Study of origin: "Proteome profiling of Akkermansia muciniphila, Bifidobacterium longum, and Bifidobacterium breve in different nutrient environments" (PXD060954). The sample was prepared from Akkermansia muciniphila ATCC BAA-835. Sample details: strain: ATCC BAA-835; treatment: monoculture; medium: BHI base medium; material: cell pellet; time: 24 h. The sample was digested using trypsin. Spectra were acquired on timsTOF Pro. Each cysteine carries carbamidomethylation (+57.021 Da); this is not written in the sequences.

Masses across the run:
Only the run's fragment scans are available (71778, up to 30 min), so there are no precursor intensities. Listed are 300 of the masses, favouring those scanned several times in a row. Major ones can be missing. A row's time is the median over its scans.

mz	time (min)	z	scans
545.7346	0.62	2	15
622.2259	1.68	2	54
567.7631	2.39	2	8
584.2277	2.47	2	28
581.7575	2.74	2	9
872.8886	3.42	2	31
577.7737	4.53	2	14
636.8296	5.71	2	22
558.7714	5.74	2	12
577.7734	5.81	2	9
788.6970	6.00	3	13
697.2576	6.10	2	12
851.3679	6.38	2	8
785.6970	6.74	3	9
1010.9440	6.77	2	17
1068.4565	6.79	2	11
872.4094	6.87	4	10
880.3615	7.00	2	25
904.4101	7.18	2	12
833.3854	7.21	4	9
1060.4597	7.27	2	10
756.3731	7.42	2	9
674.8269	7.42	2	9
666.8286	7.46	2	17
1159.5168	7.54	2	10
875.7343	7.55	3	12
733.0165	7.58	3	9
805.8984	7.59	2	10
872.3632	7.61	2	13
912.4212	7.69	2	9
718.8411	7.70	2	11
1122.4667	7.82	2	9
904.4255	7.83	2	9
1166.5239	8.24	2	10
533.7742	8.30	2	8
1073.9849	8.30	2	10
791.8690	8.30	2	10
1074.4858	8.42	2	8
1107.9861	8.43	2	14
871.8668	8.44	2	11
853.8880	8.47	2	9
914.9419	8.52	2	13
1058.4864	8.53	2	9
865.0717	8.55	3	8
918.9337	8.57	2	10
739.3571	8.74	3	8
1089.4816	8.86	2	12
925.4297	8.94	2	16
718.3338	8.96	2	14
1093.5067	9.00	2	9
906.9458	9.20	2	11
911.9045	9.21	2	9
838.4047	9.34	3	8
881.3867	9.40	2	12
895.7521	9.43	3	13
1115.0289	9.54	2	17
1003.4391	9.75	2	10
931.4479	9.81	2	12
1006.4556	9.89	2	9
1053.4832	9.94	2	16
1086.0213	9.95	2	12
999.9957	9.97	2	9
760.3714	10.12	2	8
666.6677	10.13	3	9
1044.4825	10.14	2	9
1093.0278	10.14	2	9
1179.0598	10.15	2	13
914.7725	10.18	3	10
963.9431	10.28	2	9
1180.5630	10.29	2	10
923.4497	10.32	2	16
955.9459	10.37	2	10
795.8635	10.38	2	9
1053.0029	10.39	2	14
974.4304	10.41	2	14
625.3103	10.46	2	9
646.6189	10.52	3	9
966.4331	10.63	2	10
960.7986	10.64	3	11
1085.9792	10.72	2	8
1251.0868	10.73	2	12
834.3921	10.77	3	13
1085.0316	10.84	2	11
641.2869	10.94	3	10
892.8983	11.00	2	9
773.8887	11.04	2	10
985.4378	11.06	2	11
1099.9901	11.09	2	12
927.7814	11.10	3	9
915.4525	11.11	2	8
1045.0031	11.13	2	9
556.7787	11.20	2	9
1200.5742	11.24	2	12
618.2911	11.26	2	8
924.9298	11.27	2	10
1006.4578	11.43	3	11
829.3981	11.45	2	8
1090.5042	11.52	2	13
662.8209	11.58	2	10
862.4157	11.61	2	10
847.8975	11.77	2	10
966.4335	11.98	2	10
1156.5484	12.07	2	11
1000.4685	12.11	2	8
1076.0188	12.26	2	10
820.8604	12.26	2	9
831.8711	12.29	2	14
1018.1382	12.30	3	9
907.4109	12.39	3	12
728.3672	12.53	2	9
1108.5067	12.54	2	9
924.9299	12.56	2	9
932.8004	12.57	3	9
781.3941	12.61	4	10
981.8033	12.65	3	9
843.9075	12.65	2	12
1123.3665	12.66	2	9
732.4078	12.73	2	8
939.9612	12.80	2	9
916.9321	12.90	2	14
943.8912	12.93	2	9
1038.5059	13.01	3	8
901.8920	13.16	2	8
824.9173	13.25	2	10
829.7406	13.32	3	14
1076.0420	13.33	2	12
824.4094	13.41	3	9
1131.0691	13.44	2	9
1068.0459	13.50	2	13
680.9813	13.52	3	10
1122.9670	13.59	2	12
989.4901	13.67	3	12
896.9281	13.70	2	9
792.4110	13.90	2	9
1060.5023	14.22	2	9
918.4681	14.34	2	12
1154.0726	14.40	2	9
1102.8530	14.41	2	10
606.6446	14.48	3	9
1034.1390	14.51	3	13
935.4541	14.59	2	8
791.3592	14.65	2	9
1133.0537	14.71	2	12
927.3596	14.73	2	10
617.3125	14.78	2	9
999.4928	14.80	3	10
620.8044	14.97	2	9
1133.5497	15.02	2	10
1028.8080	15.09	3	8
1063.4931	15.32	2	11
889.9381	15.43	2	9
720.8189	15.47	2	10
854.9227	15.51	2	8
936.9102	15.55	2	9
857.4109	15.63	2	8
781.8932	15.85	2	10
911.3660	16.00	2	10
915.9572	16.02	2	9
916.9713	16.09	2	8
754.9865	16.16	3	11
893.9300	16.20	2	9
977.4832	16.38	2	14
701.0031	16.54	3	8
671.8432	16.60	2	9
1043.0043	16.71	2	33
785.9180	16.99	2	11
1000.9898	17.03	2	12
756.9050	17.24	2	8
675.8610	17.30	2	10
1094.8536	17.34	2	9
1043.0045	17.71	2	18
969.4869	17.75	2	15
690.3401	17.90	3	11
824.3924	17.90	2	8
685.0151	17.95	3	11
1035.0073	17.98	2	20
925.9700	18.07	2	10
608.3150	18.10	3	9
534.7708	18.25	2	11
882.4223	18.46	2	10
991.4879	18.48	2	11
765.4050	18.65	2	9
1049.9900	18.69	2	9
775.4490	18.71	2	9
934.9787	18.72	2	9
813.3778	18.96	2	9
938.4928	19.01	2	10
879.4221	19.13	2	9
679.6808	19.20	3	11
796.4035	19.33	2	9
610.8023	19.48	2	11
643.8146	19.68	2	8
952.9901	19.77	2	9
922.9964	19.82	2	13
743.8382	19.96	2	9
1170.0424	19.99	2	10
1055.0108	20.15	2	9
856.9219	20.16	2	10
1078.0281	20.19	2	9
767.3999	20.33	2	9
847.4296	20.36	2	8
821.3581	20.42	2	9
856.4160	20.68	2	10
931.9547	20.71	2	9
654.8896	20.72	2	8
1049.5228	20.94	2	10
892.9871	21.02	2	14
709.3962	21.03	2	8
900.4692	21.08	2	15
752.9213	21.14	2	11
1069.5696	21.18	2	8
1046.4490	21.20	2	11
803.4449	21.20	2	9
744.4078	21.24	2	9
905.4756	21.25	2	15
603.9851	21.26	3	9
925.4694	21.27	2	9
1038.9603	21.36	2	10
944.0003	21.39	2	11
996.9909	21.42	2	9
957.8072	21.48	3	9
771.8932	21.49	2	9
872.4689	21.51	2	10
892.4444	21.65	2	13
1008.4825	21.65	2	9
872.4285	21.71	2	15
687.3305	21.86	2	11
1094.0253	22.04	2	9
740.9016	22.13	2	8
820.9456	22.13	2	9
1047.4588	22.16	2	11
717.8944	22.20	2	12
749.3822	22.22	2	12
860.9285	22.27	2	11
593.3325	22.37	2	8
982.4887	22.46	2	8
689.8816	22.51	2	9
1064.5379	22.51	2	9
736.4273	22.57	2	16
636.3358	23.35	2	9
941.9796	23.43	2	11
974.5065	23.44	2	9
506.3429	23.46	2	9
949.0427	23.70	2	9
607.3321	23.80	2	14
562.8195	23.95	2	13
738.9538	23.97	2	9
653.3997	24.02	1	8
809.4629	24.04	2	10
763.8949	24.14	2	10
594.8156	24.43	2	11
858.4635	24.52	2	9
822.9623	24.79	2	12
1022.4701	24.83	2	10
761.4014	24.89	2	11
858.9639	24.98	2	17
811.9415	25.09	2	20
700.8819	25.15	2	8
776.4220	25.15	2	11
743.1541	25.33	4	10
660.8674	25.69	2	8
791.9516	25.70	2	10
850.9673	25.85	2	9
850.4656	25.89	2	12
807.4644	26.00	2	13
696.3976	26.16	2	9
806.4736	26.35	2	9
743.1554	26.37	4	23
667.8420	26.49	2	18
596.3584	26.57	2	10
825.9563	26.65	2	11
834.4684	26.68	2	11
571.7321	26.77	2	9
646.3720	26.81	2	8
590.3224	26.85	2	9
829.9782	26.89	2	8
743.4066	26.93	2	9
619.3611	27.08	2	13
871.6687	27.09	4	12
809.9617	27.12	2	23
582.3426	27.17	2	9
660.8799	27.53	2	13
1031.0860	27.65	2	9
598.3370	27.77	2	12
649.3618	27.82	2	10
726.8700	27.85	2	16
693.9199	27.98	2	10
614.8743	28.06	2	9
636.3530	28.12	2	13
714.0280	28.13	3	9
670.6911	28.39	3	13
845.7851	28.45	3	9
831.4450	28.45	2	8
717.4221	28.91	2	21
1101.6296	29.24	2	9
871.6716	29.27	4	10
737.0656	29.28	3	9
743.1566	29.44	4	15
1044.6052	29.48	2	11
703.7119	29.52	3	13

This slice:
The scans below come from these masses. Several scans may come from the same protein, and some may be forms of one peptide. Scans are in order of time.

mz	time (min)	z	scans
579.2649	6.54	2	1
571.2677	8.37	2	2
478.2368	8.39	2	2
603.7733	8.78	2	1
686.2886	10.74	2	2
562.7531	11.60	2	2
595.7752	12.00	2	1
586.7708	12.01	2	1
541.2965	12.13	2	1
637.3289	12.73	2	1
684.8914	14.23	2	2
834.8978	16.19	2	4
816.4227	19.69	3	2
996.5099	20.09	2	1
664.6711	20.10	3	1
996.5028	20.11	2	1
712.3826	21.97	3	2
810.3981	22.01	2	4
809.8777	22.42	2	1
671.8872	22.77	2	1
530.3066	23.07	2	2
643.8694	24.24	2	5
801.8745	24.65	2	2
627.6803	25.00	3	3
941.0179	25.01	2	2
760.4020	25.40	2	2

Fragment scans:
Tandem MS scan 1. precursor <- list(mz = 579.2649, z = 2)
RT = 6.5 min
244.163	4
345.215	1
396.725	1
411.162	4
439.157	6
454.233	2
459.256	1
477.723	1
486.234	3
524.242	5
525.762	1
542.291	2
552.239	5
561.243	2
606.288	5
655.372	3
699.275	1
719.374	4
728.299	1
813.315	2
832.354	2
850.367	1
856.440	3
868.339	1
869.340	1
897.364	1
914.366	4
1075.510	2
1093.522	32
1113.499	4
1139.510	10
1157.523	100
Best match: GEDHIM(ox)NTPK (prob. 0.99)
Annotation: y2 at 244.163, y3 at 345.215, a4 at 411.162, b4 at 439.157, y8-CH4SO++ at 454.233, y4 at 459.256, y8-NH3++ at 477.723, y8++ at 486.234, a5 at 524.242, y5-CH4SO at 542.291, b5 at 552.239, y5 at 606.288, y6-CH4SO at 655.372, b6 at 699.275, y6 at 719.374, b7 at 813.315, b8-CH4SO at 850.367, y7 at 856.440, b8 at 914.366, parent at 1157.523

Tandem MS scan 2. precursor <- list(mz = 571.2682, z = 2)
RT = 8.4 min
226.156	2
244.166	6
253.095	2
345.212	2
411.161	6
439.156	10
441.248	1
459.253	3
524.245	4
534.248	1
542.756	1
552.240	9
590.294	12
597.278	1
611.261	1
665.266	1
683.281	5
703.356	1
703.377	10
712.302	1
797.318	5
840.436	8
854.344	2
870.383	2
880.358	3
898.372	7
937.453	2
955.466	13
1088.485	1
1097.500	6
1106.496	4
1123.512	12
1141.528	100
Compared with scan 1, this peptide measures about 15.99 Da lighter. The peaks in common include scan 1's b4, b5, y2, y3 and y4. Shifted by that mass: that scan's b6 to 683.281, b7 to 797.318, b8 to 898.372, y5 to 590.294, y6 to 703.377.
Best match: GEDHIMNTPK (prob. 0.99)
Annotation: y2 at 244.166, y3 at 345.212, a4 at 411.161, b4 at 439.156, y4-H2O at 441.248, y4 at 459.253, a5 at 524.245, y9-NH3++ at 534.248, y9++ at 542.756, b5 at 552.240, y5 at 590.294, b6-H2O at 665.266, b6 at 683.281, y6 at 703.377, b7 at 797.318, y7 at 840.436, b8-H2O at 880.358, b8 at 898.372, y8-H2O at 937.453, y8 at 955.466, parent at 1141.528

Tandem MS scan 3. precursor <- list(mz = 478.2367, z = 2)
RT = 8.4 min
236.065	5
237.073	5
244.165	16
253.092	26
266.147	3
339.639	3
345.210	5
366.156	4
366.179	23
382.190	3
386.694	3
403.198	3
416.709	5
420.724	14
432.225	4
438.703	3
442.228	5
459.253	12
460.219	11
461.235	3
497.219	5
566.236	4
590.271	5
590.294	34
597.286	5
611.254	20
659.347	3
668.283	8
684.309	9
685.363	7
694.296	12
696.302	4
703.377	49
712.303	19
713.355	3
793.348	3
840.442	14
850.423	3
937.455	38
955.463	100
Relative to scan 2, this peptide measures about 186.06 Da lighter. Recurring here: that scan's y2, y3, y4, y5, y6 and y7. Shifted by that mass: that scan's b4 to 253.092 (b2 here), b5 to 366.179 (b3 here), b6 to 497.219 (b4 here), b7 to 611.254 (b5 here), b8 to 712.303 (b6 here).
Best match: DHIMNTPK (prob. 0.99)
Annotation: y2 at 244.165, b2 at 253.092, y3 at 345.210, b3 at 366.179, internal-HIM at 382.190, y7++ at 420.724, y4-NH3 at 442.228, y4 at 459.253, internal-IMNT at 460.219, b4 at 497.219, y5 at 590.294, b5 at 611.254, a6 at 684.309, y6-H2O at 685.363, b6-H2O at 694.296, y6 at 703.377, b6 at 712.303, y7 at 840.442, parent at 955.463

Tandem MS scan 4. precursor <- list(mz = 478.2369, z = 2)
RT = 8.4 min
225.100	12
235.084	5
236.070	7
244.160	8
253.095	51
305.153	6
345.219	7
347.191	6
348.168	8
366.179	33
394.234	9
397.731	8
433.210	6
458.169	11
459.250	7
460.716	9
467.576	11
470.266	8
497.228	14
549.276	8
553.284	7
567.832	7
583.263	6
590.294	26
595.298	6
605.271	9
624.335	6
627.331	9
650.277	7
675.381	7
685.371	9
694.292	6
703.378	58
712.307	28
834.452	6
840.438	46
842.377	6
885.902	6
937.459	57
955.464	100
The same precursor as scan 3 and at about the same time. Shared peaks include scan 3's b2, b3, b6, y3, y4, y5, y6 and y7.
Best match: DHIMNTPK (prob. 0.99)
Annotation: a2 at 225.100, b2-H2O at 235.084, b2 at 253.095, y3 at 345.219, b3-H2O at 348.168, b3 at 366.179, y4 at 459.250, y5 at 590.294, y6-H2O at 685.371, b6-H2O at 694.292, y6 at 703.378, b6 at 712.307, y7 at 840.438, parent at 955.464

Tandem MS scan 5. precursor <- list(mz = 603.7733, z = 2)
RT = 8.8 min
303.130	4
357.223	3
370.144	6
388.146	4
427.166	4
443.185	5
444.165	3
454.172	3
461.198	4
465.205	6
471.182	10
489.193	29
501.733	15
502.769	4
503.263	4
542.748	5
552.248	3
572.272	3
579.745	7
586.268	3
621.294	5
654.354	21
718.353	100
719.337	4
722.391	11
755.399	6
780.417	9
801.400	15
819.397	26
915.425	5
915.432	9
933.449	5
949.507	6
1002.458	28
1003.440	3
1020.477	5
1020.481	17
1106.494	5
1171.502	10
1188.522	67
Best match: DASNTPDM(ox)AIR (prob. 0.99)
Annotation: internal-SNT at 303.130, b4 at 388.146, a5 at 461.198, b5-H2O at 471.182, b5 at 489.193, y9-H2O++ at 501.733, y5 at 621.294, y6-CH4SO at 654.354, y6 at 718.353, y7-CH4SO at 755.399, y7-H2O at 801.400, y7 at 819.397, y8-H2O at 915.432, y8 at 933.449, y9-H2O at 1002.458, y9-NH3 at 1003.440, y9 at 1020.477

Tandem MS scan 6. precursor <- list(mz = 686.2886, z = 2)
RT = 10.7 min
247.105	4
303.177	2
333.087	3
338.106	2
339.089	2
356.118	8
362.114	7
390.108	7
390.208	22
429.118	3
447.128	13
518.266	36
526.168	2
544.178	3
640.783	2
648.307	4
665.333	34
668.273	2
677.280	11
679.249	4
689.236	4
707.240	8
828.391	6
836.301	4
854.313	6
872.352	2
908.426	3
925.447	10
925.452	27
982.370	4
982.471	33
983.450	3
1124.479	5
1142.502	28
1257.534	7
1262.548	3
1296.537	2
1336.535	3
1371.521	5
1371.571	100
Best match: GGDCGPYFQSQR (prob. 0.99)
Annotation: y2 at 303.177, internal-GDC at 333.087, a4 at 362.114, b4 at 390.108, y3 at 390.208, b5-H2O at 429.118, b5 at 447.128, y4 at 518.266, b6-H2O at 526.168, b6 at 544.178, y5-NH3 at 648.307, y5 at 665.333, parent-H2O++ at 677.280, a7 at 679.249, b7-H2O at 689.236, b7 at 707.240, y6 at 828.391, b8-H2O at 836.301, b8 at 854.313, y7-NH3 at 908.426, y7 at 925.452, b9 at 982.370, y8 at 982.471, y9-H2O at 1124.479, y9 at 1142.502, y10 at 1257.534, y11-H2O at 1296.537, parent at 1371.571

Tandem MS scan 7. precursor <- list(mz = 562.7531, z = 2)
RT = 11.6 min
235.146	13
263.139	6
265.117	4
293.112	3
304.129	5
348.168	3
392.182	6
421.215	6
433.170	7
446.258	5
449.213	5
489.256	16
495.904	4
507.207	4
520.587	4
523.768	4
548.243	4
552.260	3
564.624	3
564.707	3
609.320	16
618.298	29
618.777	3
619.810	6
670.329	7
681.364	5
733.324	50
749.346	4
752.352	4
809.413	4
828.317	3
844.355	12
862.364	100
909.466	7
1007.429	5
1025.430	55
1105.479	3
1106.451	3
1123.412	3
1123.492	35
Best match: VYEDEGAWR (prob. 0.99)
Annotation: a2 at 235.146, b2 at 263.139, internal-YE-CO at 265.117, internal-YE at 293.112, b3 at 392.182, y4 at 489.256, b4 at 507.207, y5 at 618.298, y6 at 733.324, y7-H2O at 844.355, y7 at 862.364, y8 at 1025.430

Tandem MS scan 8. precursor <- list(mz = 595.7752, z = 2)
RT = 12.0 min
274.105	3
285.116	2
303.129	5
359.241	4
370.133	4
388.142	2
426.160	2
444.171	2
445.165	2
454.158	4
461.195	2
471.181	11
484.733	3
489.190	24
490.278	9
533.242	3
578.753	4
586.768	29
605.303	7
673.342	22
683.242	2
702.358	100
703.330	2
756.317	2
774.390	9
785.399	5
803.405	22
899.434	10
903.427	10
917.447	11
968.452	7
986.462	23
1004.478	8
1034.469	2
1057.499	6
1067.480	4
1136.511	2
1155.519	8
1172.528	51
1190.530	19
Compared with scan 5, the neutral mass is about 16.00 Da lighter. The peaks in common include that scan's b4 and b5. Moved by the same mass: scan 5's y5 to 605.303, y6 to 702.358, y7 to 803.405, y8 to 917.447, y9 to 1004.478.
Best match: DASNTPDMAIR (prob. 0.99)
Annotation: b3 at 274.105, internal-SNT-H2O at 285.116, internal-SNT at 303.129, y3 at 359.241, b4-H2O at 370.133, b4 at 388.142, a5 at 461.195, b5-H2O at 471.181, b5 at 489.190, y4 at 490.278, parent-H2O++ at 586.768, y5 at 605.303, y6 at 702.358, y7-H2O at 785.399, y7 at 803.405, y8-H2O at 899.434, y8 at 917.447, y9-H2O at 986.462, y9 at 1004.478, y10-H2O at 1057.499
Apparently also in the isolation window: TGMETPACGLR, charge 2, m/z 596.77; its peaks: y6 at 673.342, y7 at 774.390, y8 at 903.427, y9 at 1034.469

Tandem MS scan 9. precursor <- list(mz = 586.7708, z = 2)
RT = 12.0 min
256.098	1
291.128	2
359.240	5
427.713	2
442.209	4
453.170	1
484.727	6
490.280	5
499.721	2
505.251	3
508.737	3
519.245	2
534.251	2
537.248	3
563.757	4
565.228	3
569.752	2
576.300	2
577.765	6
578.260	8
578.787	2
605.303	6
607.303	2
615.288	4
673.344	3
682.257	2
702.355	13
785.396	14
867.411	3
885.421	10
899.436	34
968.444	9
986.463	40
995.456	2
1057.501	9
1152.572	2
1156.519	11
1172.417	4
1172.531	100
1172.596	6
Relative to scan 8, this peptide measures about 18.01 Da lighter. Recurring here: scan 8's y3, y4, y5 and y6. Shifted by that mass: that scan's y7 to 785.396, y8 to 899.436, y9 to 986.463.
Best match: DASNT(-h2o)PDMAIR (prob. 0.90)
Annotation: y3 at 359.240, b5-H2O at 453.170, y9-H2O++ at 484.727, y4 at 490.280, parent-H2O++ at 577.765, parent-NH3++ at 578.260, y5 at 605.303, y6 at 702.355, y7 at 785.396, y8 at 899.436, y9-H2O at 968.444, y9 at 986.463, y10 at 1057.501, parent at 1172.531

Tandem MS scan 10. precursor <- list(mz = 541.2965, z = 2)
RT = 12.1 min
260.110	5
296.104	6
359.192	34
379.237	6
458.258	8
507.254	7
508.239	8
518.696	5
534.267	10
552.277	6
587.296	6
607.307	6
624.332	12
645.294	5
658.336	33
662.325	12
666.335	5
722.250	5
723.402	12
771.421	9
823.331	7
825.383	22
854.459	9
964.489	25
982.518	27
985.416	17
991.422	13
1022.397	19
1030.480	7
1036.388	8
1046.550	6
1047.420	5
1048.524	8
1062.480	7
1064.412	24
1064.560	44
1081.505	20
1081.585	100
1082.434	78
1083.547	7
Best match: VQT(-h2o)LAEVPDK (prob. 0.90)
Annotation: y3 at 359.192, y4 at 458.258, y5 at 587.296, b6-NH3 at 607.307, b6 at 624.332, y6 at 658.336, b7 at 723.402, y7 at 771.421, y8 at 854.459, y9 at 982.518, parent at 1081.585

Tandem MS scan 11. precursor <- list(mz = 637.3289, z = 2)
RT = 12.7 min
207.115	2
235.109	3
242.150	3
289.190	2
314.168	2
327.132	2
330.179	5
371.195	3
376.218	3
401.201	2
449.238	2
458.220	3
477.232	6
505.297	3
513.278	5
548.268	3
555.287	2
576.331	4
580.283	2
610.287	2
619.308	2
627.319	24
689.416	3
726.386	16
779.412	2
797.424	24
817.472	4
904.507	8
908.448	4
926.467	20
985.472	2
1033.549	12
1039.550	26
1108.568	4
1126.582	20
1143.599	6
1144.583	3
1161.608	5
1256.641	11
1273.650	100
Best match: FSLEAVNHSAAK (prob. 0.99)
Annotation: a2 at 207.115, b2 at 235.109, y3 at 289.190, internal-LEA at 314.168, b3-H2O at 330.179, y4 at 376.218, internal-SLEA at 401.201, a4 at 449.238, b4 at 477.232, y5 at 513.278, b5 at 548.268, y11-NH3++ at 555.287, y6-NH3 at 610.287, y6 at 627.319, y7 at 726.386, y8-H2O at 779.412, y8 at 797.424, y9-H2O at 908.448, y9 at 926.467, b9 at 985.472, y10 at 1039.550, y11-H2O at 1108.568, y11 at 1126.582, parent at 1273.650
Apparently also in the isolation window: LQESGALAGSTLK, charge 2, m/z 637.85; its peaks: b2 at 242.150, b3 at 371.195, b4 at 458.220, y5 at 505.297, y6 at 576.331, y7 at 689.416, y9 at 817.472, y10 at 904.507, y11 at 1033.549, y12 at 1161.608

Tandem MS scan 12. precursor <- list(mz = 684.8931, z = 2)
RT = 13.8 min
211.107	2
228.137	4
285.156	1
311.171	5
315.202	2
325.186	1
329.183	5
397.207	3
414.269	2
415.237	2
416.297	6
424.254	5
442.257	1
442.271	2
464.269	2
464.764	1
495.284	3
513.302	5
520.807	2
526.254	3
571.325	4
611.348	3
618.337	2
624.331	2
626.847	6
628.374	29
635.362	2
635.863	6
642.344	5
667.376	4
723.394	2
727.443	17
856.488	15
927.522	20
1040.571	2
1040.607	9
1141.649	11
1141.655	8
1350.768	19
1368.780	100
Best match: VQTLAEVPDKIR (prob. 0.99)
Annotation: b2-NH3 at 211.107, b2 at 228.137, b3-H2O at 311.171, b3 at 329.183, internal-AEVP at 397.207, a4 at 414.269, y3 at 416.297, b4-H2O at 424.254, b4 at 442.271, y8++ at 464.269, b5 at 513.302, y9++ at 520.807, y10++ at 571.325, y5-NH3 at 611.348, b6-H2O at 624.331, y11-NH3++ at 626.847, y5 at 628.374, y11++ at 635.362, b6 at 642.344, b7-H2O at 723.394, y6 at 727.443, y7 at 856.488, y8 at 927.522, y9 at 1040.607, y10 at 1141.655, parent at 1368.780

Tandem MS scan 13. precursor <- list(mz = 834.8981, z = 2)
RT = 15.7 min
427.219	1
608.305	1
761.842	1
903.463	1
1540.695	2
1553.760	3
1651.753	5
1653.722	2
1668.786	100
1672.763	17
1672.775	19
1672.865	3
Best match: unknown

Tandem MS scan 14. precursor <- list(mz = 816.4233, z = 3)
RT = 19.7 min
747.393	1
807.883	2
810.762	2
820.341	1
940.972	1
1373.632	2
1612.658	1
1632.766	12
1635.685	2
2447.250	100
Best match: LADRLEQEPEWDGHELIGVLK (prob. 0.60); or none of these (prob. 0.40)
Annotation: parent-NH3+++ at 810.762, parent at 2447.250

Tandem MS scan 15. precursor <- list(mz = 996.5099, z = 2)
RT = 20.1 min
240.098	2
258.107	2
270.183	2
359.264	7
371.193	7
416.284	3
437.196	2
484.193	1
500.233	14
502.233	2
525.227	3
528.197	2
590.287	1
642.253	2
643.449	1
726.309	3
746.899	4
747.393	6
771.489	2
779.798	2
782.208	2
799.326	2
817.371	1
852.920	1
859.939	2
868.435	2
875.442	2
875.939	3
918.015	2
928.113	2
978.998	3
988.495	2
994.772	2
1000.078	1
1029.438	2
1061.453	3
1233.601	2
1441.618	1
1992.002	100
Best match: LEQEPEWDGHELIGVLK (prob. 0.90)
Annotation: y3 at 359.264, b3 at 371.193, y4 at 416.284, b4 at 500.233, y13++ at 746.899, y7 at 771.489, b14++ at 817.371, y15++ at 875.442, y15++ isotope at 875.939, parent at 1992.002

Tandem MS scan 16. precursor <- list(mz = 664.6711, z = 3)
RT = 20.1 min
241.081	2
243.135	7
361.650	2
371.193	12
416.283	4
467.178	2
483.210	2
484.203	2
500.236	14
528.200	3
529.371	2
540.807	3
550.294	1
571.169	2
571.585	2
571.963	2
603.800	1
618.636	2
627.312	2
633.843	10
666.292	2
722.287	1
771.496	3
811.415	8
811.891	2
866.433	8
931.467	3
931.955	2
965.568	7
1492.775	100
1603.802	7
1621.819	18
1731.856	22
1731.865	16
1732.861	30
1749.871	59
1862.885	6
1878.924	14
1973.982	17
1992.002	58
The same neutral mass as scan 15, in a different charge state and at about the same time. Shared peaks include that scan's b3, b4, y4 and y7.
Best match: LEQEPEWDGHELIGVLK (prob. 0.99)
Annotation: b2 at 243.135, b3 at 371.193, y4 at 416.283, b4-NH3 at 483.210, internal-EQEP at 484.203, b4 at 500.236, y5 at 529.371, y10++ at 540.807, y11++ at 633.843, internal-PEWDGH at 722.287, y7 at 771.496, y14++ at 811.415, y15-H2O++ at 866.433, y16-NH3++ at 931.467, y9 at 965.568, y13 at 1492.775, y14-H2O at 1603.802, y14 at 1621.819, y15-H2O at 1731.865, y15-NH3 at 1732.861, y15 at 1749.871, y16 at 1878.924, parent at 1992.002

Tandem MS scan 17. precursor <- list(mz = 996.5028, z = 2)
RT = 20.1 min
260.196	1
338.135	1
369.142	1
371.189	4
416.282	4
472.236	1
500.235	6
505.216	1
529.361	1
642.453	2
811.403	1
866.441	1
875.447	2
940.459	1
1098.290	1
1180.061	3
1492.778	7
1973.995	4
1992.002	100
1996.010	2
Same neutral mass as scan 16, in a different charge state and at about the same time. Shared peaks include scan 16's b3, b4, y4, y5, y13 and y14++.
Best match: LEQEPEWDGHELIGVLK (prob. 0.90)
Annotation: y2 at 260.196, b3 at 371.189, y4 at 416.282, a4 at 472.236, b4 at 500.235, y5 at 529.361, y6 at 642.453, y14++ at 811.403, y15-H2O++ at 866.441, y15++ at 875.447, y13 at 1492.778, parent at 1992.002

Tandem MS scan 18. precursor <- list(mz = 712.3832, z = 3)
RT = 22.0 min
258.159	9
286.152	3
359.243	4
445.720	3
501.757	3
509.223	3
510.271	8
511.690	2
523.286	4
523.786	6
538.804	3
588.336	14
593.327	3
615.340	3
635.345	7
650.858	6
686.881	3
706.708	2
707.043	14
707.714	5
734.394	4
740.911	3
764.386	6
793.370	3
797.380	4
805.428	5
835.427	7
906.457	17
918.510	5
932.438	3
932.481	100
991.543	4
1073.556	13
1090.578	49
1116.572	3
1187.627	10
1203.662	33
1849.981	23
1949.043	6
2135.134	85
Best match: WVNQQHIIALPAEEFALR (prob. 0.99)
Annotation: a2 at 258.159, b2 at 286.152, y3 at 359.243, b8-NH3++ at 501.757, b8++ at 510.271, y9++ at 523.286, b10-H2O++ at 593.327, y11++ at 615.340, y5 at 635.345, b11++ at 650.858, parent-NH3+++ at 706.708, y6 at 764.386, b6 at 793.370, y7 at 835.427, b7 at 906.457, y8 at 932.481, b9-NH3 at 1073.556, b9 at 1090.578, b10 at 1203.662, y16 at 1849.981, y17 at 1949.043, parent at 2135.134

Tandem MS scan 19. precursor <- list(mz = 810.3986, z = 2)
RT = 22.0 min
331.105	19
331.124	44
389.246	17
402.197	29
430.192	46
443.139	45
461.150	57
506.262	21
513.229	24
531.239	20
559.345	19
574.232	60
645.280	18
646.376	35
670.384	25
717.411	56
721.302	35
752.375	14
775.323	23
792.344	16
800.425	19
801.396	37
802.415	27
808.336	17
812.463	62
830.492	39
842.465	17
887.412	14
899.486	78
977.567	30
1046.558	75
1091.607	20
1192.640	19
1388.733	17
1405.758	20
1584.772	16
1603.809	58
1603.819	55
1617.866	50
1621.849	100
Best match: DDTEIFSPQELIGR (prob. 0.90)
Annotation: b4-H2O at 443.139, b4 at 461.150, b5 at 574.232, b6 at 721.302, parent-H2O++ at 801.396, b7 at 808.336, y7 at 812.463, y8 at 899.486, y9 at 1046.558

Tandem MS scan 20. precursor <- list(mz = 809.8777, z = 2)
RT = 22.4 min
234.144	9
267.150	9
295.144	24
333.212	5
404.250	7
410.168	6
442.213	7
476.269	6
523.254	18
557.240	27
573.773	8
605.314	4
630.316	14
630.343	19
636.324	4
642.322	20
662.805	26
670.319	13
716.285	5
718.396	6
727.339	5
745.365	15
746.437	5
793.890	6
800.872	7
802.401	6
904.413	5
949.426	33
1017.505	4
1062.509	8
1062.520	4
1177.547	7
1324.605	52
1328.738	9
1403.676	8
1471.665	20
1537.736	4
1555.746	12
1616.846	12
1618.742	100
Best match: FFFDLGM(ox)DPEAVSK (prob. 0.99)
Annotation: y2 at 234.144, a2 at 267.150, b2 at 295.144, y3 at 333.212, y4 at 404.250, internal-FFD at 410.168, b3 at 442.213, y10-NH3++ at 523.254, b4 at 557.240, y6 at 630.343, a5 at 642.322, y12++ at 662.805, b5 at 670.319, b6 at 727.339, y7 at 745.365, parent-H2O++ at 800.872, y9 at 949.426, y10 at 1062.509, y11 at 1177.547, y12 at 1324.605, y13 at 1471.665, parent at 1618.742

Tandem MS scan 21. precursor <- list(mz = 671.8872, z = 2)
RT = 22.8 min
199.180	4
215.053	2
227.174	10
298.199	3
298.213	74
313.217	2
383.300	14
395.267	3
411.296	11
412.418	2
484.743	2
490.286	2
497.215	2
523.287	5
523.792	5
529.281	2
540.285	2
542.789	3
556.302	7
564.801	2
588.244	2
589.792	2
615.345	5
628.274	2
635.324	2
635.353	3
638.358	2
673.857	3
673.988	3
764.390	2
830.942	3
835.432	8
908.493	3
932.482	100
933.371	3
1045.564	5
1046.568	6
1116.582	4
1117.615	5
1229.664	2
Compared with scan 18, this peptide measures about 792.37 Da lighter. The peaks in common include that scan's y5, y6, y7, y8, y9++ and y11++. Moved by the same mass: that scan's b9 to 298.213 (b3 here), b10 to 411.296 (b4 here).
Best match: IIALPAEEFALR (prob. 0.99)
Annotation: a2 at 199.180, b2 at 227.174, b3 at 298.213, a4 at 383.300, internal-IALP at 395.267, b4 at 411.296, y9++ at 523.287, y9++ isotope at 523.792, y11++ at 615.345, y5 at 635.353, y6 at 764.390, y7 at 835.432, y8 at 932.482, y9 at 1045.564, y9 isotope at 1046.568

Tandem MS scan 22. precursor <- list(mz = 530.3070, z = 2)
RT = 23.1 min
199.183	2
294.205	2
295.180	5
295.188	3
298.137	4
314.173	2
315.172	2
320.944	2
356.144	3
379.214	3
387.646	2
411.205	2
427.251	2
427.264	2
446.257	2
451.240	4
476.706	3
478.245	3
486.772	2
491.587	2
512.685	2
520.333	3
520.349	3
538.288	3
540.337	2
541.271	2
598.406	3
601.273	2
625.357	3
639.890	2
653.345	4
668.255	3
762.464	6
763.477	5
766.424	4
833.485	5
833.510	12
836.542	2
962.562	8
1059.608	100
Best match: PEALELLFK (prob. 0.99)
Annotation: b3 at 298.137, y4 at 520.349, b6 at 653.345, y6 at 762.464, b7 at 766.424, y7 at 833.510, y8 at 962.562

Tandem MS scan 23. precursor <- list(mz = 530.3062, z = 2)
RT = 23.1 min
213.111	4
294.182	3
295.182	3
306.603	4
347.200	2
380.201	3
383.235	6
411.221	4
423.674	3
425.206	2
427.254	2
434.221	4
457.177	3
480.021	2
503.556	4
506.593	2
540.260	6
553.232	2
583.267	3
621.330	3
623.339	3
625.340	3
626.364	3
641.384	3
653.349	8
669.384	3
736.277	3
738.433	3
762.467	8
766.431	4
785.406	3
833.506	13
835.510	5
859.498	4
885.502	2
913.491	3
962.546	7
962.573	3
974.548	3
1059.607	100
The same precursor as scan 22 and at about the same time. The peaks in common include that scan's b6, b7, y6, y7 and y8.
Best match: PEALELLFK (prob. 0.99)
Annotation: y2 at 294.182, b4 at 411.221, internal-ALEL at 427.254, b5 at 540.260, b6 at 653.349, a7 at 738.433, y6 at 762.467, b7 at 766.431, y7 at 833.506, a8 at 885.502, b8 at 913.491, y8 at 962.546

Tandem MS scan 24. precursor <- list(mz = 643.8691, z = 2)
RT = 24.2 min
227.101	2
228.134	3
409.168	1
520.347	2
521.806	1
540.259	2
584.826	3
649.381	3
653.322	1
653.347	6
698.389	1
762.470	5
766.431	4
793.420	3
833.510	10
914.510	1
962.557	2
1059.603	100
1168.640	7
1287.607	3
Against scan 22, the neutral mass is about 227.12 Da heavier. Recurring here: scan 22's y4, y6, y7 and y8.
Best match: VQPEALELLFK (prob. 0.99)
Annotation: internal-PE at 227.101, b2 at 228.134, y4 at 520.347, y5 at 649.381, internal-PEALEL at 653.347, y6 at 762.470, y7 at 833.510, y8 at 962.557, y9 at 1059.603

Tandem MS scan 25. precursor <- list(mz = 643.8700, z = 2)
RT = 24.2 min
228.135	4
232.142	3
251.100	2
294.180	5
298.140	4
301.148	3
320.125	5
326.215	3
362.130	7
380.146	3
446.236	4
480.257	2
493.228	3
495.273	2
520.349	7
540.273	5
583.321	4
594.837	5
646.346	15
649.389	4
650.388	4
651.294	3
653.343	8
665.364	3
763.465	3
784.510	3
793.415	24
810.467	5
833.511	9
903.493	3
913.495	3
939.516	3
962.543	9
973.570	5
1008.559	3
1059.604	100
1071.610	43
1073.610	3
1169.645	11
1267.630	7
The same precursor as scan 24 and at about the same time. Shared peaks include that scan's b2, y4, y5, y7, y8 and y9.
Best match: VQPEALELLFK (prob. 0.99)
Annotation: b2 at 228.135, y2 at 294.180, internal-PEA at 298.140, y4 at 520.349, y5 at 649.389, internal-PEALEL at 653.343, y7 at 833.511, y8 at 962.543, y9 at 1059.604, y10-H2O at 1169.645
Apparently also in the isolation window: DYTIFSLVDGR, charge 2, m/z 643.32; its peaks: y2 at 232.142, b3 at 380.146, y4 at 446.236, b4 at 493.228, y6 at 646.346, y7 at 793.415

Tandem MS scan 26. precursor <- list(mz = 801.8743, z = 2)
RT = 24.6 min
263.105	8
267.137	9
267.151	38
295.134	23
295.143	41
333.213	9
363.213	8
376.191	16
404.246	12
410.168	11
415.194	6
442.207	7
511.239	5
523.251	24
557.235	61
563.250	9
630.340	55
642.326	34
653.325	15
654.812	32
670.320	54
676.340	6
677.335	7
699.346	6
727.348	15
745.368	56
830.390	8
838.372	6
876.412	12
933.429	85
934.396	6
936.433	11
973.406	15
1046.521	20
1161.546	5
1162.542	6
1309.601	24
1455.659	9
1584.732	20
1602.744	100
Compared with scan 20, this peptide measures about 16.01 Da lighter. Shared peaks include scan 20's b3, b4, b5, b6, y3, y4, y6 and y7. Moved by the same mass, divided by the ion's charge: that scan's y9 to 933.429, y10 to 1046.521, y11 to 1161.546, y12++ to 654.812, y13 to 1455.659.
Best match: FFFDLGMDPEAVSK (prob. 0.99)
Annotation: a2 at 267.151, b2 at 295.143, y3 at 333.213, y4 at 404.246, internal-FFD at 410.168, b3 at 442.207, internal-FFDL at 523.251, b4 at 557.235, y6 at 630.340, a5 at 642.326, y12++ at 654.812, b5 at 670.320, a6 at 699.346, b6 at 727.348, y7 at 745.368, y8 at 876.412, y9 at 933.429, b8 at 973.406, y10 at 1046.521, y11 at 1161.546, y11 isotope at 1162.542, y13 at 1455.659, parent at 1602.744

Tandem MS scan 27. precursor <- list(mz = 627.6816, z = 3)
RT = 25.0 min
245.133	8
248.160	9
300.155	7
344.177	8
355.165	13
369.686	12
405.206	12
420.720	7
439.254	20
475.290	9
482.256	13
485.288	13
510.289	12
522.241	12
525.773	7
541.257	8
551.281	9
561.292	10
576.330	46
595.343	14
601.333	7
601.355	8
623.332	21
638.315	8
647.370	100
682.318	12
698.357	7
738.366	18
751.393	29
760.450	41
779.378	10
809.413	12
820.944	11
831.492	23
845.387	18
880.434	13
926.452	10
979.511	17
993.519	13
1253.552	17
Best match: AGLPDSPILDAAIATVQTK (prob. 0.99)
Annotation: y2 at 248.160, internal-LDA at 300.155, internal-PILD at 439.254, y4 at 475.290, internal-PILDA at 510.289, b6 at 541.257, y5 at 576.330, b7 at 638.315, y6 at 647.370, b8 at 751.393, y7 at 760.450, y8 at 831.492, b10 at 979.511

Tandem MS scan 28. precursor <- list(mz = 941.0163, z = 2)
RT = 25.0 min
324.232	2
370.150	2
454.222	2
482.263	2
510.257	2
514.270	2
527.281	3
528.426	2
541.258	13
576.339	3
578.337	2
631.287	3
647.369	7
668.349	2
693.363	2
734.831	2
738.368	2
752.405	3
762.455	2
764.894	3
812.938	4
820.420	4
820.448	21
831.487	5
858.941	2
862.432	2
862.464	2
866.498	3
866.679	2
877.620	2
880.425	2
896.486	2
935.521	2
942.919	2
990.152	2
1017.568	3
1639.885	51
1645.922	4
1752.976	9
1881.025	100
Same neutral mass as scan 27, in a different charge state and at about the same time. Recurring here: that scan's b6, y5, y6 and y8.
Best match: AGLPDSPILDAAIATVQTK (prob. 0.90)
Annotation: b5 at 454.222, internal-PDSPI at 510.257, b6 at 541.258, y5 at 576.339, y6 at 647.369, y16++ at 820.448, y8 at 831.487, y18-H2O++ at 896.486, y10 at 1017.568, y16 at 1639.885, y17 at 1752.976, parent at 1881.025

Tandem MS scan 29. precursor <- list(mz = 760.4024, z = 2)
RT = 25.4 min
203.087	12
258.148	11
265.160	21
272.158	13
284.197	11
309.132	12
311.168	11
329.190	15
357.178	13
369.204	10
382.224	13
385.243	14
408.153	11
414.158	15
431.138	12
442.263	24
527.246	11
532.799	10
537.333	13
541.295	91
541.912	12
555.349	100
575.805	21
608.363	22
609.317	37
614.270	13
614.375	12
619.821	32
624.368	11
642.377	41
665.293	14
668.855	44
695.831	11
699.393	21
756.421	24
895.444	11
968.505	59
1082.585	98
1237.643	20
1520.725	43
Best match: VALTGLSGGPDLSSVF (prob. 0.99)
Annotation: y2 at 265.160, internal-LTG at 272.158, b3 at 284.197, b4 at 385.243, b5 at 442.263, b6-H2O at 537.333, b6 at 555.349, b7-H2O at 624.368, b7 at 642.377, b8 at 699.393, b9 at 756.421, b11 at 968.505, b14-H2O at 1237.643

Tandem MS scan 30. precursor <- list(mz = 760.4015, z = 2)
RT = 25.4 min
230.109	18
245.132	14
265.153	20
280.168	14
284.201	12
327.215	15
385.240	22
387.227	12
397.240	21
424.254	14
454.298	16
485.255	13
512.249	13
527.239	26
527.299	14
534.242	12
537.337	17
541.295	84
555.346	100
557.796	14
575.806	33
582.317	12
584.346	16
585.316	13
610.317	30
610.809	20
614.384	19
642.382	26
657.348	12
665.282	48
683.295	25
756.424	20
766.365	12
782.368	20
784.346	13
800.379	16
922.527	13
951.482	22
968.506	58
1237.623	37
The same precursor as scan 29 and at about the same time. Recurring here: scan 29's b3, b4, b6, b7, b9, b11 and y2.
Best match: VALTGLSGGPDLSSVF (prob. 0.90)
Annotation: y2 at 265.153, b3 at 284.201, b4 at 385.240, b5-H2O at 424.254, b6-H2O at 537.337, b6 at 555.346, a7 at 614.384, b7 at 642.382, b9 at 756.424, b11 at 968.506, b14-H2O at 1237.623

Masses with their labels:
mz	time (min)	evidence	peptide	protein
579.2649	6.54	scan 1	GEDHIM(ox)NTPK	gltX
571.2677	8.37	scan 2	GEDHIMNTPK	gltX
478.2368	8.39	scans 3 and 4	DHIMNTPK	gltX
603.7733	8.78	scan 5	DASNTPDM(ox)AIR	gltX
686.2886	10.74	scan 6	GGDCGPYFQSQR	gltX
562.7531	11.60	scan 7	VYEDEGAWR	gltX
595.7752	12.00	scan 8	DASNTPDMAIR	gltX
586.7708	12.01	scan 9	DASNT(-h2o)PDMAIR	gltX
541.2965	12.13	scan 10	VQT(-h2o)LAEVPDK	gltX
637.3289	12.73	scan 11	FSLEAVNHSAAK	gltX
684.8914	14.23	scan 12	VQTLAEVPDKIR	gltX
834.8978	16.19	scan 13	unassigned	-
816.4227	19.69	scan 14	LADRLEQEPEWDGHELIGVLK (uncertain)	gltX, if the peptide is right
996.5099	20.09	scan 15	LEQEPEWDGHELIGVLK	gltX
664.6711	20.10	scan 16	LEQEPEWDGHELIGVLK	gltX
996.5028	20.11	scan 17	LEQEPEWDGHELIGVLK	gltX
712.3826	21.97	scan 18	WVNQQHIIALPAEEFALR	gltX
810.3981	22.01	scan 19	DDTEIFSPQELIGR	gltX
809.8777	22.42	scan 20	FFFDLGM(ox)DPEAVSK	gltX
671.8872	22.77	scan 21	IIALPAEEFALR	gltX
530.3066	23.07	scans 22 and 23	PEALELLFK	gltX
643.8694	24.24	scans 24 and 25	VQPEALELLFK	gltX
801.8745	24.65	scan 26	FFFDLGMDPEAVSK	gltX
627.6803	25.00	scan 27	AGLPDSPILDAAIATVQTK	gltX
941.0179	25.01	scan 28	AGLPDSPILDAAIATVQTK	gltX
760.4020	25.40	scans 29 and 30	VALTGLSGGPDLSSVF	gltX

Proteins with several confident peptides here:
- Scans 1, 2, 3, 4, 5, 6, 7, 8, 9, 10, 11, 12, 15, 16, 17, 18, 19, 20, 21, 22, 23, 24, 25, 26, 27, 28, 29 and 30: 17 peptides of Glutamate--tRNA ligase (gltX, B2UN91). These scans cover residues 76-87, 104-112, 137-147, 174-183, 247-272, 280-297, 305-360, 365-381 and 400-415 of its 433 residues. Scan 14 may belong here too.